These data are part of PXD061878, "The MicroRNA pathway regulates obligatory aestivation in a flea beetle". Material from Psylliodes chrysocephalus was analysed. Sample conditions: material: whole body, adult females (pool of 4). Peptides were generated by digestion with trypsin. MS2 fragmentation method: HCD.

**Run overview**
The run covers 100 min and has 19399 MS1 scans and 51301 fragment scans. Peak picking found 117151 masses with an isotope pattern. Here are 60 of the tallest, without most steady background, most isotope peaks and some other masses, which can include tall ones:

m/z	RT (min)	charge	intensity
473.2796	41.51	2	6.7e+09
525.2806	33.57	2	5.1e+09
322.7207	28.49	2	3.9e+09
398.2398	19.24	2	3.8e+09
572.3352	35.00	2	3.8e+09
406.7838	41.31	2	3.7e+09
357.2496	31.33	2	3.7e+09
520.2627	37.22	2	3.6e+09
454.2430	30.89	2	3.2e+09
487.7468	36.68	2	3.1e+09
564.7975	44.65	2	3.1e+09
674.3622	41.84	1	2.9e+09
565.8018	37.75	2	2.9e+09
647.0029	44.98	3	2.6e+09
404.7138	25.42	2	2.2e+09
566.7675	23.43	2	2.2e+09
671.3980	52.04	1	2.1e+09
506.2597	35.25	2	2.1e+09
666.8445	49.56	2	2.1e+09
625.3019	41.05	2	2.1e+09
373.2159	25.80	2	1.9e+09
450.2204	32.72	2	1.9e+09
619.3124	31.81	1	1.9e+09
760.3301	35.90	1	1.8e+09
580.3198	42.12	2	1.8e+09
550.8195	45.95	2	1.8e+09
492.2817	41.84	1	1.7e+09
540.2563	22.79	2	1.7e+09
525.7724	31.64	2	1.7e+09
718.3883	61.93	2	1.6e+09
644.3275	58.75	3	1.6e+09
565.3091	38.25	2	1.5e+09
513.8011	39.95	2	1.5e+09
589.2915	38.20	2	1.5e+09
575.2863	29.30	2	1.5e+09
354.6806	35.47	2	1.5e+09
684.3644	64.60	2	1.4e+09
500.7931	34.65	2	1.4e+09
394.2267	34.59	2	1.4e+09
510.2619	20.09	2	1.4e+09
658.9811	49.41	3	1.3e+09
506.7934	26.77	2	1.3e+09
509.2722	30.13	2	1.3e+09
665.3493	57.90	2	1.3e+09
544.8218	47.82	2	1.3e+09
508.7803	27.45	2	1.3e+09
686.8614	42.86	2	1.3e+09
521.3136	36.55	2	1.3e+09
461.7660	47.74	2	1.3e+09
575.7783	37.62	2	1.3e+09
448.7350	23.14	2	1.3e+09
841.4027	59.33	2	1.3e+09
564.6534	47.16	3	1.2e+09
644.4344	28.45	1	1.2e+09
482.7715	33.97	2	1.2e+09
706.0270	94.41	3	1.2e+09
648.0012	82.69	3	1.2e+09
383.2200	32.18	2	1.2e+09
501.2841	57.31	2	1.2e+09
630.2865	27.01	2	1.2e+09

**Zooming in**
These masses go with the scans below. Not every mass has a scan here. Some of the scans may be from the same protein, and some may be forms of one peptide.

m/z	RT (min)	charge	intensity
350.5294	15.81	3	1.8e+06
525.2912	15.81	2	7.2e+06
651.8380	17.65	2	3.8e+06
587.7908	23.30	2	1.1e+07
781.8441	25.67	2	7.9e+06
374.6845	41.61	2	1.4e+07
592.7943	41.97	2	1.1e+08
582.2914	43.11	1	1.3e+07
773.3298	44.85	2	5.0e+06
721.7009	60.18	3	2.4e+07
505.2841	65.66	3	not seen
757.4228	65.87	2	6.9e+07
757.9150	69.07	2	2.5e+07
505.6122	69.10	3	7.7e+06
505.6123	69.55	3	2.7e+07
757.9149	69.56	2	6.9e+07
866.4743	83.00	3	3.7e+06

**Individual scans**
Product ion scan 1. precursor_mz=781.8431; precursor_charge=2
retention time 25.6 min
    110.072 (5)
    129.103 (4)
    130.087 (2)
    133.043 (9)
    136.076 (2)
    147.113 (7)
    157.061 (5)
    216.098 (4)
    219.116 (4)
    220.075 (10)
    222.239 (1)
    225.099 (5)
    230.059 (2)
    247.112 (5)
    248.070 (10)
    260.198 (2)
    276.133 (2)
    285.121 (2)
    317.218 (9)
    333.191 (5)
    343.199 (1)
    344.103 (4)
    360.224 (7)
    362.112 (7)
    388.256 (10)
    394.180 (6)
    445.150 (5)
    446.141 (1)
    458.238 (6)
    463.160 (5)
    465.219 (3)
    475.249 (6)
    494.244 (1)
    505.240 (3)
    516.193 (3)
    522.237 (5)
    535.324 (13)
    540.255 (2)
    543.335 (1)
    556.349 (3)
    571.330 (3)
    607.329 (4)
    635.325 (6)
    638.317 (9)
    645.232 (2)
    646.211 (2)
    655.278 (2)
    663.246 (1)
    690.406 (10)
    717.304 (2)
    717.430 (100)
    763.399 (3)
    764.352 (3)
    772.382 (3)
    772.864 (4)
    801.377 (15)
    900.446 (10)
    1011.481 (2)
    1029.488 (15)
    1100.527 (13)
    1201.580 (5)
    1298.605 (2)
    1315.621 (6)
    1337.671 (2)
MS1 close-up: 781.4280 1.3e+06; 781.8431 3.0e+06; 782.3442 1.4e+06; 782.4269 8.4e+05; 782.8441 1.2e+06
Top hit: C[+57.0215]SNTAEVYYDNVK (99%)
Annotation: y6 = 801.377, y8 = 1029.488, y9 = 1100.527, y7 = 900.446, b2 = 248.070, a2 = 220.075, a1 = 133.043, y5 = 638.317, b3 = 362.112, y1 = 147.113, y3 = 360.224, y4 = 475.249, y11 = 1315.621, y10 = 1201.580, b4-H2O = 445.150, b4 = 463.160, b3-H2O = 344.103, y1-H2O = 129.103, b5-H2O = 516.193, y8-H2O = 1011.481, y1-NH3 = 130.087, imm Y = 136.076, b6-H2O = 645.232, b6-NH3 = 646.211, b2-H2O = 230.059, b6 = 663.246, y3-NH3 = 343.199

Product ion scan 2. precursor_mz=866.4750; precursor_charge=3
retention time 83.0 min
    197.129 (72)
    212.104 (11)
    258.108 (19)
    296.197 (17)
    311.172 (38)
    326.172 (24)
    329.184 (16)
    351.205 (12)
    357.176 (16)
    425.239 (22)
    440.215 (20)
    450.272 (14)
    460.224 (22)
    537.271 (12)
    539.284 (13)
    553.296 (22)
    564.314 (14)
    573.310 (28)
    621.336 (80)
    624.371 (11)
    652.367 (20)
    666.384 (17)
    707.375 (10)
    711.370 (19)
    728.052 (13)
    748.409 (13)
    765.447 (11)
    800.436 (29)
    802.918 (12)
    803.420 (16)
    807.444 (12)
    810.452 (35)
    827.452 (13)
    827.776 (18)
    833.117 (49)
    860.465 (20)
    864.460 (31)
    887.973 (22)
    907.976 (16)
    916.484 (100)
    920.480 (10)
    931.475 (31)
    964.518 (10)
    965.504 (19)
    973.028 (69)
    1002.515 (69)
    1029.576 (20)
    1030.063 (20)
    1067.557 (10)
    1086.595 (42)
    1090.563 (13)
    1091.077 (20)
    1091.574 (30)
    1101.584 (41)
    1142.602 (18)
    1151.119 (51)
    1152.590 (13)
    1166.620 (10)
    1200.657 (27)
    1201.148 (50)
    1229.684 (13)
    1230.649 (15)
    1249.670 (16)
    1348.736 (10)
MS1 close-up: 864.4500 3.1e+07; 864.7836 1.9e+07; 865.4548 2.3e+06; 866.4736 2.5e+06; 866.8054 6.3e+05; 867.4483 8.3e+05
Top hit: VPVENLLGGLGNGFKVAMNILNNGR with an M+1 precursor (99%)
Annotation: y18^2 = 916.484, b2 = 197.129, y9 = 1002.515, y19^2 = 973.028, y22^2 = 1151.119, y24^3 = 833.117, y21^2 = 1086.595, y10 = 1101.584, y8 = 931.475, y7 = 800.436, y5 = 573.310, y23^2 = 1200.657, int(PVE) = 326.172, y17^2 = 887.973, y4 = 460.224, int(PVENL) = 553.296, b4 = 425.239, int(PVEN) = 440.215, precursor-NH3^3 = 860.465, y20^2 = 1029.576, b6 = 652.367, y22-NH3^2 = 1142.602, b3 = 296.197, int(PVENLL) = 666.384, y18-NH3^2 = 907.976, int(ENL) = 357.176, y15^2 iso1 = 803.420, b5 = 539.284, y11 = 1229.684, b15^2 = 748.409, y15^2 = 802.918, b7 = 765.447, a6 = 624.371, y19-NH3^2 = 964.518

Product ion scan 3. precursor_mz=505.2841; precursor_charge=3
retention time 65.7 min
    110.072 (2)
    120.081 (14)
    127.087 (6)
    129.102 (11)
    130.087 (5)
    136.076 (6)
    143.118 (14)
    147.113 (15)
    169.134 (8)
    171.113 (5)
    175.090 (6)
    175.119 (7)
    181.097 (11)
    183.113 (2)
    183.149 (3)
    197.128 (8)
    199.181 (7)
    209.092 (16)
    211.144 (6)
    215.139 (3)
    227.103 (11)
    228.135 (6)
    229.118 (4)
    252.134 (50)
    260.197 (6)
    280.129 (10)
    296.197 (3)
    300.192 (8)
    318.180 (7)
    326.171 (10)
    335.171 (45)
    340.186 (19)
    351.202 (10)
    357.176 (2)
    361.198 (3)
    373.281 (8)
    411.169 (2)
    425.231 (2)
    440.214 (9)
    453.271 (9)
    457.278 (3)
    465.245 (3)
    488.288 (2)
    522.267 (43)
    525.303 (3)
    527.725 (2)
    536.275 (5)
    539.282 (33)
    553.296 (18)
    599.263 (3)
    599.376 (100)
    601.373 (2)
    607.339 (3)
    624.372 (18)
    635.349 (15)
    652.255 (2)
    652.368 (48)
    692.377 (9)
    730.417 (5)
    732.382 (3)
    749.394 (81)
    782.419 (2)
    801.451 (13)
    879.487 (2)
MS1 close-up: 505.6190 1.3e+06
Top hit: VPVENLLGGLGNGFK (99%)
Annotation: y8 = 749.394, b6 = 652.368, y5 = 522.267, b5 = 539.282, int(PVENL) = 553.296, a6 = 624.372, y6 = 635.349, y1 = 147.113, imm F = 120.081, y1-H2O = 129.102, y3 = 351.202, int(PVE) = 326.171, int(PVEN) = 440.214, y7 = 692.377, b2 = 197.128, a2 = 169.134, y6^2 = 318.180, int(LGG) = 228.135, y1-NH3 = 130.087, y4 = 465.245, b3 = 296.197, y10^2 = 488.288, b9 = 879.487, int(ENL) = 357.176

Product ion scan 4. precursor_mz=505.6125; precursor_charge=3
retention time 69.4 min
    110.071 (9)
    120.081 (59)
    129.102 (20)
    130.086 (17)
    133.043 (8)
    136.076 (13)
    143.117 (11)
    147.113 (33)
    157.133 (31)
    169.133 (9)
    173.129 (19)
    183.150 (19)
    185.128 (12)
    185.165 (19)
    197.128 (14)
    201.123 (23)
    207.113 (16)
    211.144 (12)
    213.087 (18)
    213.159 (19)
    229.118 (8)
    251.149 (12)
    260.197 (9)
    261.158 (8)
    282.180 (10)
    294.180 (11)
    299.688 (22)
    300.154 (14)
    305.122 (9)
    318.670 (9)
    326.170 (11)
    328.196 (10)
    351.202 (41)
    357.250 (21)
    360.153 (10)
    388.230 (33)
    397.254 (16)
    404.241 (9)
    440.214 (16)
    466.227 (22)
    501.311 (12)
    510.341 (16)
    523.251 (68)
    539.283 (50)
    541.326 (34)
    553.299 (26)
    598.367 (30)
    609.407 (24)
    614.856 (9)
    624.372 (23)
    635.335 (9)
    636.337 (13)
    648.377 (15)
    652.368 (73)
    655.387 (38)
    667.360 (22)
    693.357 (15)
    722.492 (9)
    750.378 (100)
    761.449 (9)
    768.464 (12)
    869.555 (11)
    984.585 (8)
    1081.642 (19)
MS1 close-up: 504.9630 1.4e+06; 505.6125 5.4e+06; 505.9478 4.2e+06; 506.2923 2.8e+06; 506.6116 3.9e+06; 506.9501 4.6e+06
Compared with scan 3, this peptide measures about 0.99 Da heavier. Shared peaks include that scan's b2, b5, b6, y1 and y3. Moved by the same mass, divided by the ion's charge: that scan's y4 to 466.227, y5 to 523.251, y6 to 636.337, y6^2 to 318.670, y7 to 693.357.
Top hit: VPVENLLGGLGN[+0.9840]GFK (99%)
Annotation: y8 = 750.378, b6 = 652.368, y5 = 523.251, imm F = 120.081, b5 = 539.283, y3 = 351.202, y1 = 147.113, int(PVENL) = 553.299, int(VE-CO) = 201.123, a6 = 624.372, y4 = 466.227, y1-H2O = 129.102, y1-NH3 = 130.086, int(PVEN) = 440.214, y7 = 693.357, b2 = 197.128, y6 = 636.337, int(PVE) = 326.170, y2 = 294.180, y6^2 = 318.670, b6-NH3 = 635.335, a2 = 169.133, int(VE) = 229.118

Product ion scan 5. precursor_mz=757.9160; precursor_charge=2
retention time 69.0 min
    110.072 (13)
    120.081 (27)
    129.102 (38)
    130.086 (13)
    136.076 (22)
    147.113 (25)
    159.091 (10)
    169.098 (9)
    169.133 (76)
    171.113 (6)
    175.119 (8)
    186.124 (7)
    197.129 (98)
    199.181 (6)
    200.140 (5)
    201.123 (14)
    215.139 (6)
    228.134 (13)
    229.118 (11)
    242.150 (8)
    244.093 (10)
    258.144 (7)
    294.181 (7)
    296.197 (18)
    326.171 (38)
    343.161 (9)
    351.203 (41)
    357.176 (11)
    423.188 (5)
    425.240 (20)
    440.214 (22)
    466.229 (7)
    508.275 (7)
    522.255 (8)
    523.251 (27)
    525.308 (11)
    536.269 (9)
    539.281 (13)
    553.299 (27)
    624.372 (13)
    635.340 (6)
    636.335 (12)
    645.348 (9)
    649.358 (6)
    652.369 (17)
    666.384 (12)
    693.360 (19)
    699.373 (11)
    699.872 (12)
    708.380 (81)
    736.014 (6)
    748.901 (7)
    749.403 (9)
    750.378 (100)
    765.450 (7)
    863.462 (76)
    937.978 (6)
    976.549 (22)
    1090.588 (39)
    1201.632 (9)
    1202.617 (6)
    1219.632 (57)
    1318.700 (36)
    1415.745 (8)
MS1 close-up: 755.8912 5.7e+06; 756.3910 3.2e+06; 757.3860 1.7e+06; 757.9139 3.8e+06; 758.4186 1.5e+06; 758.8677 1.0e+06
Same neutral mass as scan 4, in a different charge state and at about the same time. Recurring here: scan 4's y1, y2, y3, y4, y5, y6, y7 and y8.
Top hit: VPVENLLGGLGN[+0.9840]GFK (99%)
Annotation: y8 = 750.378, b2 = 197.129, y14^2 = 708.380, y9 = 863.462, a2 = 169.133, y12 = 1219.632, y3 = 351.203, y11 = 1090.588, y1-H2O = 129.102, int(PVE) = 326.171, y13 = 1318.700, int(PVENL) = 553.299, imm F = 120.081, y5 = 523.251, y1 = 147.113, int(PVEN) = 440.214, y10 = 976.549, b4 = 425.240, y7 = 693.360, b3 = 296.197, b6 = 652.369, int(VE-CO) = 201.123, b5 = 539.281, a6 = 624.372, y1-NH3 = 130.086, int(NL) = 228.134, y6 = 636.335, y14-NH3^2 = 699.872, int(PVENLL) = 666.384, y14-H2O^2 = 699.373, int(VE) = 229.118, int(ENL) = 357.176, int(EN) = 244.093, precursor-NH3^2 = 749.403, y12-H2O = 1201.632, int(VEN) = 343.161, b5-NH3 = 522.255, y14 = 1415.745, y2 = 294.181, b7 = 765.450, y4 = 466.229, b6-NH3 = 635.340, int(LG) = 171.113, int(NL-CO) = 200.140

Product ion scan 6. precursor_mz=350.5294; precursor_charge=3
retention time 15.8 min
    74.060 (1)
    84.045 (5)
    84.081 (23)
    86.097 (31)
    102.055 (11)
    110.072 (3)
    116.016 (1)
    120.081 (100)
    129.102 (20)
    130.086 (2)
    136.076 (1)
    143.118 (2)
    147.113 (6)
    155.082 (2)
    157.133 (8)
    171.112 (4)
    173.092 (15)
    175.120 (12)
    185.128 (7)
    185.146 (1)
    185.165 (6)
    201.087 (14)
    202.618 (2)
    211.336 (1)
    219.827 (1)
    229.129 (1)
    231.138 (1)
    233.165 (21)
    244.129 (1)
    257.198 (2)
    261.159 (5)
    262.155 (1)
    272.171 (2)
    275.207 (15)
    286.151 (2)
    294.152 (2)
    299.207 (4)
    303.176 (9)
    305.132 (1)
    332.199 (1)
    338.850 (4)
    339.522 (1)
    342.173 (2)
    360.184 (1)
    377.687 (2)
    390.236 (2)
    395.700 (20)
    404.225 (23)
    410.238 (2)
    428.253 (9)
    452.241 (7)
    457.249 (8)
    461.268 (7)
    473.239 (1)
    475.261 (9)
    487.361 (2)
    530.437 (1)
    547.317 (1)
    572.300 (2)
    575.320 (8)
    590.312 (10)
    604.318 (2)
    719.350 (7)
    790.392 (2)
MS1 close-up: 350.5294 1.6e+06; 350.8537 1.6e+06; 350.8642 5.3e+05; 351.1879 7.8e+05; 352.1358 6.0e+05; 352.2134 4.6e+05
Top hit: KAVEFATQR (99%)
Annotation: imm F = 120.081, y3 = 404.225, imm K-NH3 = 84.081, int(AT) = 173.092, y1 = 175.120, imm E = 102.055, y4 = 475.261, y2 = 303.176, b4 = 428.253, b5 = 575.320, y4-H2O = 457.249, y8-H2O^2 = 452.241, imm E-H2O = 84.045, b3 = 299.207, int(AV) = 171.112, int(AT-H2O) = 155.082, int(AV-CO) = 143.118, y5-H2O = 604.318, y2-NH3 = 286.151, b4-H2O = 410.238, y3^2 = 202.618, y4-H2O^2 = 229.129, imm T = 74.060
Another precursor seems to contribute: FLAEEADKK [z=3] - y1 = 147.113, b2 = 261.159, y2 = 275.207, b3 = 332.199, y3 = 390.236, y5 = 590.312, y7 = 790.392

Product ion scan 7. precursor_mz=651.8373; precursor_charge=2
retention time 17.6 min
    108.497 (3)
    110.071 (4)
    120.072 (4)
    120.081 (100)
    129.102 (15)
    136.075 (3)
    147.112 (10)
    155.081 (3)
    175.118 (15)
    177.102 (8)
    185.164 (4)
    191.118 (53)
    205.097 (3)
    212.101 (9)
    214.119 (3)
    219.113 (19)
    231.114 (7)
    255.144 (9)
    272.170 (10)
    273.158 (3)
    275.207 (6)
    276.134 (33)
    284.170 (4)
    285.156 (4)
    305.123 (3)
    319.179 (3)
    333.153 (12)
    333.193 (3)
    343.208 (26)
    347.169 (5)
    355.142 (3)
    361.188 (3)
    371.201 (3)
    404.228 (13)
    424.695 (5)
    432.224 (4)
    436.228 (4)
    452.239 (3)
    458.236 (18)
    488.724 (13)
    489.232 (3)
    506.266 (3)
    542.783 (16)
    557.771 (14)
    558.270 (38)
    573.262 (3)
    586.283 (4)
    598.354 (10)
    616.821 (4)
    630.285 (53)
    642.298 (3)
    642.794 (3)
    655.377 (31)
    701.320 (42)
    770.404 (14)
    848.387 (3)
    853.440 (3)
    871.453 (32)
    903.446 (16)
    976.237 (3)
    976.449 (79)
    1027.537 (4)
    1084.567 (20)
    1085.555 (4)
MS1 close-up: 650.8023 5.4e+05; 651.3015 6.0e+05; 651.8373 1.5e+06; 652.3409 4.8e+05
Top hit: AFGGVTN[+0.9840]GPPEKK (99%)
Annotation: imm F = 120.081, a2 = 191.118, b7-H2O = 630.285, b3 = 276.134, y8 = 871.453, y6 = 655.377, y11 = 1084.567, b2 = 219.113, y11^2 = 542.783, y1-H2O = 129.102, y7 = 770.404, a5 = 404.228, b4 = 333.153, y5 = 598.354, y1 = 147.112, int(FG-CO) = 177.102, y2 = 275.207, y10 = 1027.537, b5 = 432.224, y8^2 = 436.228, int(FG) = 205.097, int(FGGV) = 361.188, int(GGV) = 214.119, y8-H2O = 853.440, int(GP) = 155.081

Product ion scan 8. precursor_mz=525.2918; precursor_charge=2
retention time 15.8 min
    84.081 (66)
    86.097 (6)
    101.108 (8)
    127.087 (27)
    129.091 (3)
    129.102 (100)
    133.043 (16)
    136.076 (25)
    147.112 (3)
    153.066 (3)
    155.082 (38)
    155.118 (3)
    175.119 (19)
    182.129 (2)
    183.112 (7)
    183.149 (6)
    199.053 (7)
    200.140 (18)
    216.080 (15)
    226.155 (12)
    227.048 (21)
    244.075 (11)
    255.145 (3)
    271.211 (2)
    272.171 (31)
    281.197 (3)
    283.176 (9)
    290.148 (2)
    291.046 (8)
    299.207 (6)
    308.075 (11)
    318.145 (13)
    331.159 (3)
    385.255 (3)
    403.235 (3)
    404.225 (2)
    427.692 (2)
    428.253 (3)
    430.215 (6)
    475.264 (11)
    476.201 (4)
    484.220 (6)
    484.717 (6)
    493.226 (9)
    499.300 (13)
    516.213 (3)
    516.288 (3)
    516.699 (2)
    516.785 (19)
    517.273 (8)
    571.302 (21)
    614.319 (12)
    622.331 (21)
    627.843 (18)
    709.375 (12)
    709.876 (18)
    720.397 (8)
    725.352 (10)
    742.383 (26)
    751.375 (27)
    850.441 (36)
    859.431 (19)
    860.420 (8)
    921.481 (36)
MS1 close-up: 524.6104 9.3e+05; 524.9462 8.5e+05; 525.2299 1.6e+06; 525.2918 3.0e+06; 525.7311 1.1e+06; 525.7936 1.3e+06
The same neutral mass as scan 6, in a different charge state and at about the same time. Shared peaks include scan 6's b3, b4, y1, y3 and y4.
Top hit: KAVEFATQR (99%)
Annotation: imm K-NH3 = 84.081, y8 = 921.481, y7 = 850.441, y6 = 751.375, y5 = 622.331, precursor-NH3^2 = 516.785, y1 = 175.119, b2 = 200.140, y4 = 475.264, a1 = 101.108, b2-NH3 = 183.112, b3 = 299.207, precursor-H2O^2 = 516.288, b4 = 428.253, b3-H2O = 281.197, b2-H2O = 182.129, a3 = 271.211, y3 = 404.225

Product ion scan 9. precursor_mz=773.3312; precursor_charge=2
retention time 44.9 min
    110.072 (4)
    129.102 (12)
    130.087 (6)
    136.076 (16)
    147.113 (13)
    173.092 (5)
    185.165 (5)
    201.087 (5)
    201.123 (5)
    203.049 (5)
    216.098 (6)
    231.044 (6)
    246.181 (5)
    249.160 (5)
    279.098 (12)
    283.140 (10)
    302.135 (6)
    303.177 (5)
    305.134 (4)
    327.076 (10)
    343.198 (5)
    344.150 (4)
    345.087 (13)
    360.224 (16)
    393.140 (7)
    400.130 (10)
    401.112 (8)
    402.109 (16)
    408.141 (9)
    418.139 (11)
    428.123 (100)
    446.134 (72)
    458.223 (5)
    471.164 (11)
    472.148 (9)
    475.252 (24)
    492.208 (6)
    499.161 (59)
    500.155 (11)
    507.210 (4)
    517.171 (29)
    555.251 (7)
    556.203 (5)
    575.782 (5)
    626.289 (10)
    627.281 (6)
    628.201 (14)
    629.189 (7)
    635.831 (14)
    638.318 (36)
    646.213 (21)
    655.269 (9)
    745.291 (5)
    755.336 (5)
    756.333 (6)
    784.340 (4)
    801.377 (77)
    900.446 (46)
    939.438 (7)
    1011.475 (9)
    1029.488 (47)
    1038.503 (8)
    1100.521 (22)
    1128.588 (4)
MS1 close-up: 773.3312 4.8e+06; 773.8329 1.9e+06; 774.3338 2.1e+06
Against scan 1, this peptide measures about 17.02 Da lighter. The peaks in common include scan 1's y1, y3, y4, y5, y6, y7, y8 and y9. Moved by the same mass: that scan's b2 to 231.044, b3 to 345.087, b4 to 446.134, b6 to 646.213.
Top hit: C[+39.9949]SNTAEVYYDNVK (75%)
Annotation: b4-H2O = 428.123, y6 = 801.377, b4 = 446.134, b5-H2O = 499.161, y8 = 1029.488, y7 = 900.446, y5 = 638.318, b5 = 517.171, y4 = 475.252, y9 = 1100.521, b6 = 646.213, imm Y = 136.076, y3 = 360.224, b6-H2O = 628.201, b3 = 345.087, y1 = 147.113, y1-H2O = 129.102, int(YD) = 279.098, a4 = 418.139, b3-H2O = 327.076, y8-H2O = 1011.475, int(YDN) = 393.140, b6-NH3 = 629.189, b2 = 231.044, int(YDNV) = 492.208, y1-NH3 = 130.087, int(NT) = 216.098, int(TAE) = 302.135, a2 = 203.049, y2 = 246.181, y4-NH3 = 458.223, int(AE) = 201.087, int(TA) = 173.092, int(YYDN) = 556.203, y3-NH3 = 343.198

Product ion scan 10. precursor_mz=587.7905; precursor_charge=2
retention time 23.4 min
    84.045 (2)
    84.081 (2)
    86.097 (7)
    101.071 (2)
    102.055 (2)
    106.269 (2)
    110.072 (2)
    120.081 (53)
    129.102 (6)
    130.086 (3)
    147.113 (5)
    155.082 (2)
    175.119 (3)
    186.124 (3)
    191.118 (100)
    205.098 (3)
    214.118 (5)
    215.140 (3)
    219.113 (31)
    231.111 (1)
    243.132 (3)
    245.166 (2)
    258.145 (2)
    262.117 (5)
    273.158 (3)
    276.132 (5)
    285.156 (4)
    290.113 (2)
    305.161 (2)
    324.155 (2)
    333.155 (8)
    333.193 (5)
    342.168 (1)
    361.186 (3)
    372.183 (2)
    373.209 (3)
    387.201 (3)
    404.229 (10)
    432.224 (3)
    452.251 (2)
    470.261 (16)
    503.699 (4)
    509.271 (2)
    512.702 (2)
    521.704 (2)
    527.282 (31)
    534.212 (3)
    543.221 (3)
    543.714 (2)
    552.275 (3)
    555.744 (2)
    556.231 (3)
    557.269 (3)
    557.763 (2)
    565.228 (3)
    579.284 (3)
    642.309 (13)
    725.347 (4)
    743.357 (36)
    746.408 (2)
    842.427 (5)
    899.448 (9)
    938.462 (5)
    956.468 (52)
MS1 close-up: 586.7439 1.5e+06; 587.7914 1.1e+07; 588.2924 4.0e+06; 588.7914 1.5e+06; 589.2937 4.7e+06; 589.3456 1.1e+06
Compared with scan 7, the neutral mass is about 128.09 Da lighter. Shared peaks include scan 7's b2, b3, b4, b5 and y1. Moved by the same mass, divided by the ion's charge: that scan's y5 to 470.261 (y4 here), y6 to 527.282 (y5 here), y7 to 642.309 (y6 here), y8 to 743.357 (y7 here), y8^2 to 372.183 (y7^2 here).
Top hit: AFGGVTN[+0.9840]GPPEK (99%)
Annotation: a2 = 191.118, imm F = 120.081, y10 = 956.468, y7 = 743.357, y5 = 527.282, b2 = 219.113, y4 = 470.261, y6 = 642.309, a5 = 404.229, y9 = 899.448, b4 = 333.155, y1-H2O = 129.102, int(FGG) = 262.117, y8 = 842.427, y1 = 147.113, b3 = 276.132, y10-H2O = 938.462, int(GGV) = 214.118, y7-H2O = 725.347, y3 = 373.209, y11^2 = 552.275, int(FG) = 205.098, y1-NH3 = 130.086, b5 = 432.224, int(FGGV) = 361.186, y4-H2O = 452.251, a4 = 305.161, int(GP) = 155.082, imm K-NH3 = 84.081, y5-H2O = 509.271, int(PPE) = 324.155, y7^2 = 372.183, y2-H2O = 258.145, imm E = 102.055, imm E-H2O = 84.045

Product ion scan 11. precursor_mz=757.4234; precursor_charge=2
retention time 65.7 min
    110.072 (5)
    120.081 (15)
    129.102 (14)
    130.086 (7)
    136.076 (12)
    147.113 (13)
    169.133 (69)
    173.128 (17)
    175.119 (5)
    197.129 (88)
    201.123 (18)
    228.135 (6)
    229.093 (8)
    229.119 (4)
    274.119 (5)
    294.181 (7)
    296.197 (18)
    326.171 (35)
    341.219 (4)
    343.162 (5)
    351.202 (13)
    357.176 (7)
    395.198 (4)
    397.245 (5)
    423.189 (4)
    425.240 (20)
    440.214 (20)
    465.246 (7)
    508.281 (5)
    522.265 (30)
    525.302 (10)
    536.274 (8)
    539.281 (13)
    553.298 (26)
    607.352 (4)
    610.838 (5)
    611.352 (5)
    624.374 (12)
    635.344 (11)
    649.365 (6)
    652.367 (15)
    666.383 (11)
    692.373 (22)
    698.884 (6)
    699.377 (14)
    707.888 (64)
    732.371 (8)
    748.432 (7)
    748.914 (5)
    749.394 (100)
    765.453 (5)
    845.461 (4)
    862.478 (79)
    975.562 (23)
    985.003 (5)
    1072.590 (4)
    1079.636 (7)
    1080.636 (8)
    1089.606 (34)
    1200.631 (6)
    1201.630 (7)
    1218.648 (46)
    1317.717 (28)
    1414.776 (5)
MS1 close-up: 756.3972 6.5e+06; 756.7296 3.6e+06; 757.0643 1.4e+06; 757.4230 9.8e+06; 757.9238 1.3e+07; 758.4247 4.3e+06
The same neutral mass as scan 3, at another charge and at about the same time. Recurring here: scan 3's b5, b6, y1, y3, y4, y5, y7 and y8.
Top hit: VPVENLLGGLGNGFK (99%)
Annotation: y8 = 749.394, b2 = 197.129, y9 = 862.478, a2 = 169.133, y14^2 = 707.888, y12 = 1218.648, int(PVE) = 326.171, y11 = 1089.606, y5 = 522.265, y13 = 1317.717, int(PVENL) = 553.298, y10 = 975.562, y7 = 692.373, b4 = 425.240, int(PVEN) = 440.214, int(VE-CO) = 201.123, b3 = 296.197, b6 = 652.367, imm F = 120.081, y14-NH3^2 = 699.377, y1-H2O = 129.102, y1 = 147.113, y3 = 351.202, b5 = 539.281, a6 = 624.374, int(PVENLL) = 666.383, y8-NH3 = 732.371, int(GNG) = 229.093, int(ENL) = 357.176, y12-NH3 = 1201.630, y4 = 465.246, y1-NH3 = 130.086, y2 = 294.181, y14-H2O^2 = 698.884, y12-H2O = 1200.631, int(NL) = 228.135, b7 = 765.453, y14 = 1414.776, int(VEN) = 343.162, precursor-NH3^2 = 748.914, a4 = 397.245, int(VE) = 229.119, int(NLL) = 341.219

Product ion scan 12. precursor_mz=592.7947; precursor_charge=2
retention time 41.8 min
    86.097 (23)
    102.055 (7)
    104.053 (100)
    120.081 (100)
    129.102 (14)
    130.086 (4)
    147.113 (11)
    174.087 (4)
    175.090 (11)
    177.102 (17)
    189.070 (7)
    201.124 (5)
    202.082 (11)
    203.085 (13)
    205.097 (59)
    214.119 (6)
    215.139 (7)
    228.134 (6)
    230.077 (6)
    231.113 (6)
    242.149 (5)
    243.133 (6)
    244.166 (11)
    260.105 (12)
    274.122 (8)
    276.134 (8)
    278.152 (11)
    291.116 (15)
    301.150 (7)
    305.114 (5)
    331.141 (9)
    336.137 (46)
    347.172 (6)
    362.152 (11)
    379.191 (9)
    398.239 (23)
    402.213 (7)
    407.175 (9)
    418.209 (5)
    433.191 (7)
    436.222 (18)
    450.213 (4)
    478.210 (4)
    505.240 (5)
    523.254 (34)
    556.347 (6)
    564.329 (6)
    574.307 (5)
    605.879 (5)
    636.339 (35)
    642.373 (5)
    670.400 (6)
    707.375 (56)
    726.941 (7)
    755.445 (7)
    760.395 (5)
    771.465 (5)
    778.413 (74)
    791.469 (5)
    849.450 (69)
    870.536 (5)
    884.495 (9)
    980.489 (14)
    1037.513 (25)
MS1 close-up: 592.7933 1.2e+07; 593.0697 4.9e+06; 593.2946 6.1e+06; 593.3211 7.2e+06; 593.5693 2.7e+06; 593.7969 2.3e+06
Top hit: FGMAAALSGTMK (99%)
Annotation: imm F = 120.081, imm M = 104.053, y8 = 778.413, y9 = 849.450, b2 = 205.097, y7 = 707.375, b3 = 336.137, y6 = 636.339, y5 = 523.254, y11 = 1037.513, imm L/I = 86.097, y4 = 436.222, a2 = 177.102, y1-H2O = 129.102, y10 = 980.489, int(MA) = 203.085, int(GMA) = 260.105, y2 = 278.152, y1 = 147.113, int(MA-CO) = 175.090, b4 = 407.175, int(GMAA) = 331.141, int(MAA) = 274.122, int(GM) = 189.070, int(AAA) = 214.119, y8-H2O = 760.395, int(LS) = 201.124, y4-H2O = 418.209, y5-H2O = 505.240, b5 = 478.210, y1-NH3 = 130.086

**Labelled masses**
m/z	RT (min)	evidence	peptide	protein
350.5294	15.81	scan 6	KAVEFATQR	Very long-chain specific acyl-CoA dehydrogenase, mitochondrial (A0A9P0CMP5)
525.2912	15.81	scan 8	KAVEFATQR	Very long-chain specific acyl-CoA dehydrogenase, mitochondrial (A0A9P0CMP5)
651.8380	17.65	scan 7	AFGGVTN[+0.9840]GPPEKK	Very long-chain specific acyl-CoA dehydrogenase, mitochondrial (A0A9P0CMP5)
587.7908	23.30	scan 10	AFGGVTN[+0.9840]GPPEK	Very long-chain specific acyl-CoA dehydrogenase, mitochondrial (A0A9P0CMP5)
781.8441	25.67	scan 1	C[+57.0215]SNTAEVYYDNVK	Very long-chain specific acyl-CoA dehydrogenase, mitochondrial (A0A9P0CMP5)
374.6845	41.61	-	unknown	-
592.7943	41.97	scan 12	FGMAAALSGTMK	Very long-chain specific acyl-CoA dehydrogenase, mitochondrial (A0A9P0CMP5)
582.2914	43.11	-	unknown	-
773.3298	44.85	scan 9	C[+39.9949]SNTAEVYYDNVK (uncertain)	Very long-chain specific acyl-CoA dehydrogenase, mitochondrial (A0A9P0CMP5), if the peptide is right
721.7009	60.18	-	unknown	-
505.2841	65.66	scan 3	VPVENLLGGLGNGFK	Very long-chain specific acyl-CoA dehydrogenase, mitochondrial (A0A9P0CMP5)
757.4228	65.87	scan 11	VPVENLLGGLGNGFK	Very long-chain specific acyl-CoA dehydrogenase, mitochondrial (A0A9P0CMP5)
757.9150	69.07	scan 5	VPVENLLGGLGN[+0.9840]GFK	Very long-chain specific acyl-CoA dehydrogenase, mitochondrial (A0A9P0CMP5)
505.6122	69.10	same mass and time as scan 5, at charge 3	VPVENLLGGLGN[+0.9840]GFK	Very long-chain specific acyl-CoA dehydrogenase, mitochondrial (A0A9P0CMP5)
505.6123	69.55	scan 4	VPVENLLGGLGN[+0.9840]GFK	Very long-chain specific acyl-CoA dehydrogenase, mitochondrial (A0A9P0CMP5)
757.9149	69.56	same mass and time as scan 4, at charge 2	VPVENLLGGLGN[+0.9840]GFK	Very long-chain specific acyl-CoA dehydrogenase, mitochondrial (A0A9P0CMP5)
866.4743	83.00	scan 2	VPVENLLGGLGNGFKVAMNILNNGR with an M+1 precursor	Very long-chain specific acyl-CoA dehydrogenase, mitochondrial (A0A9P0CMP5)

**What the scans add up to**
- Scans 1, 2, 3, 4, 5, 6, 7, 8, 10, 11 and 12: 7 peptides of Very long-chain specific acyl-CoA dehydrogenase, mitochondrial (PSYICH_LOCUS4411, A0A9P0CMP5). These scans cover residues 263-275, 280-329 and 334-342 of its 630 residues. Scan 9 may belong here too.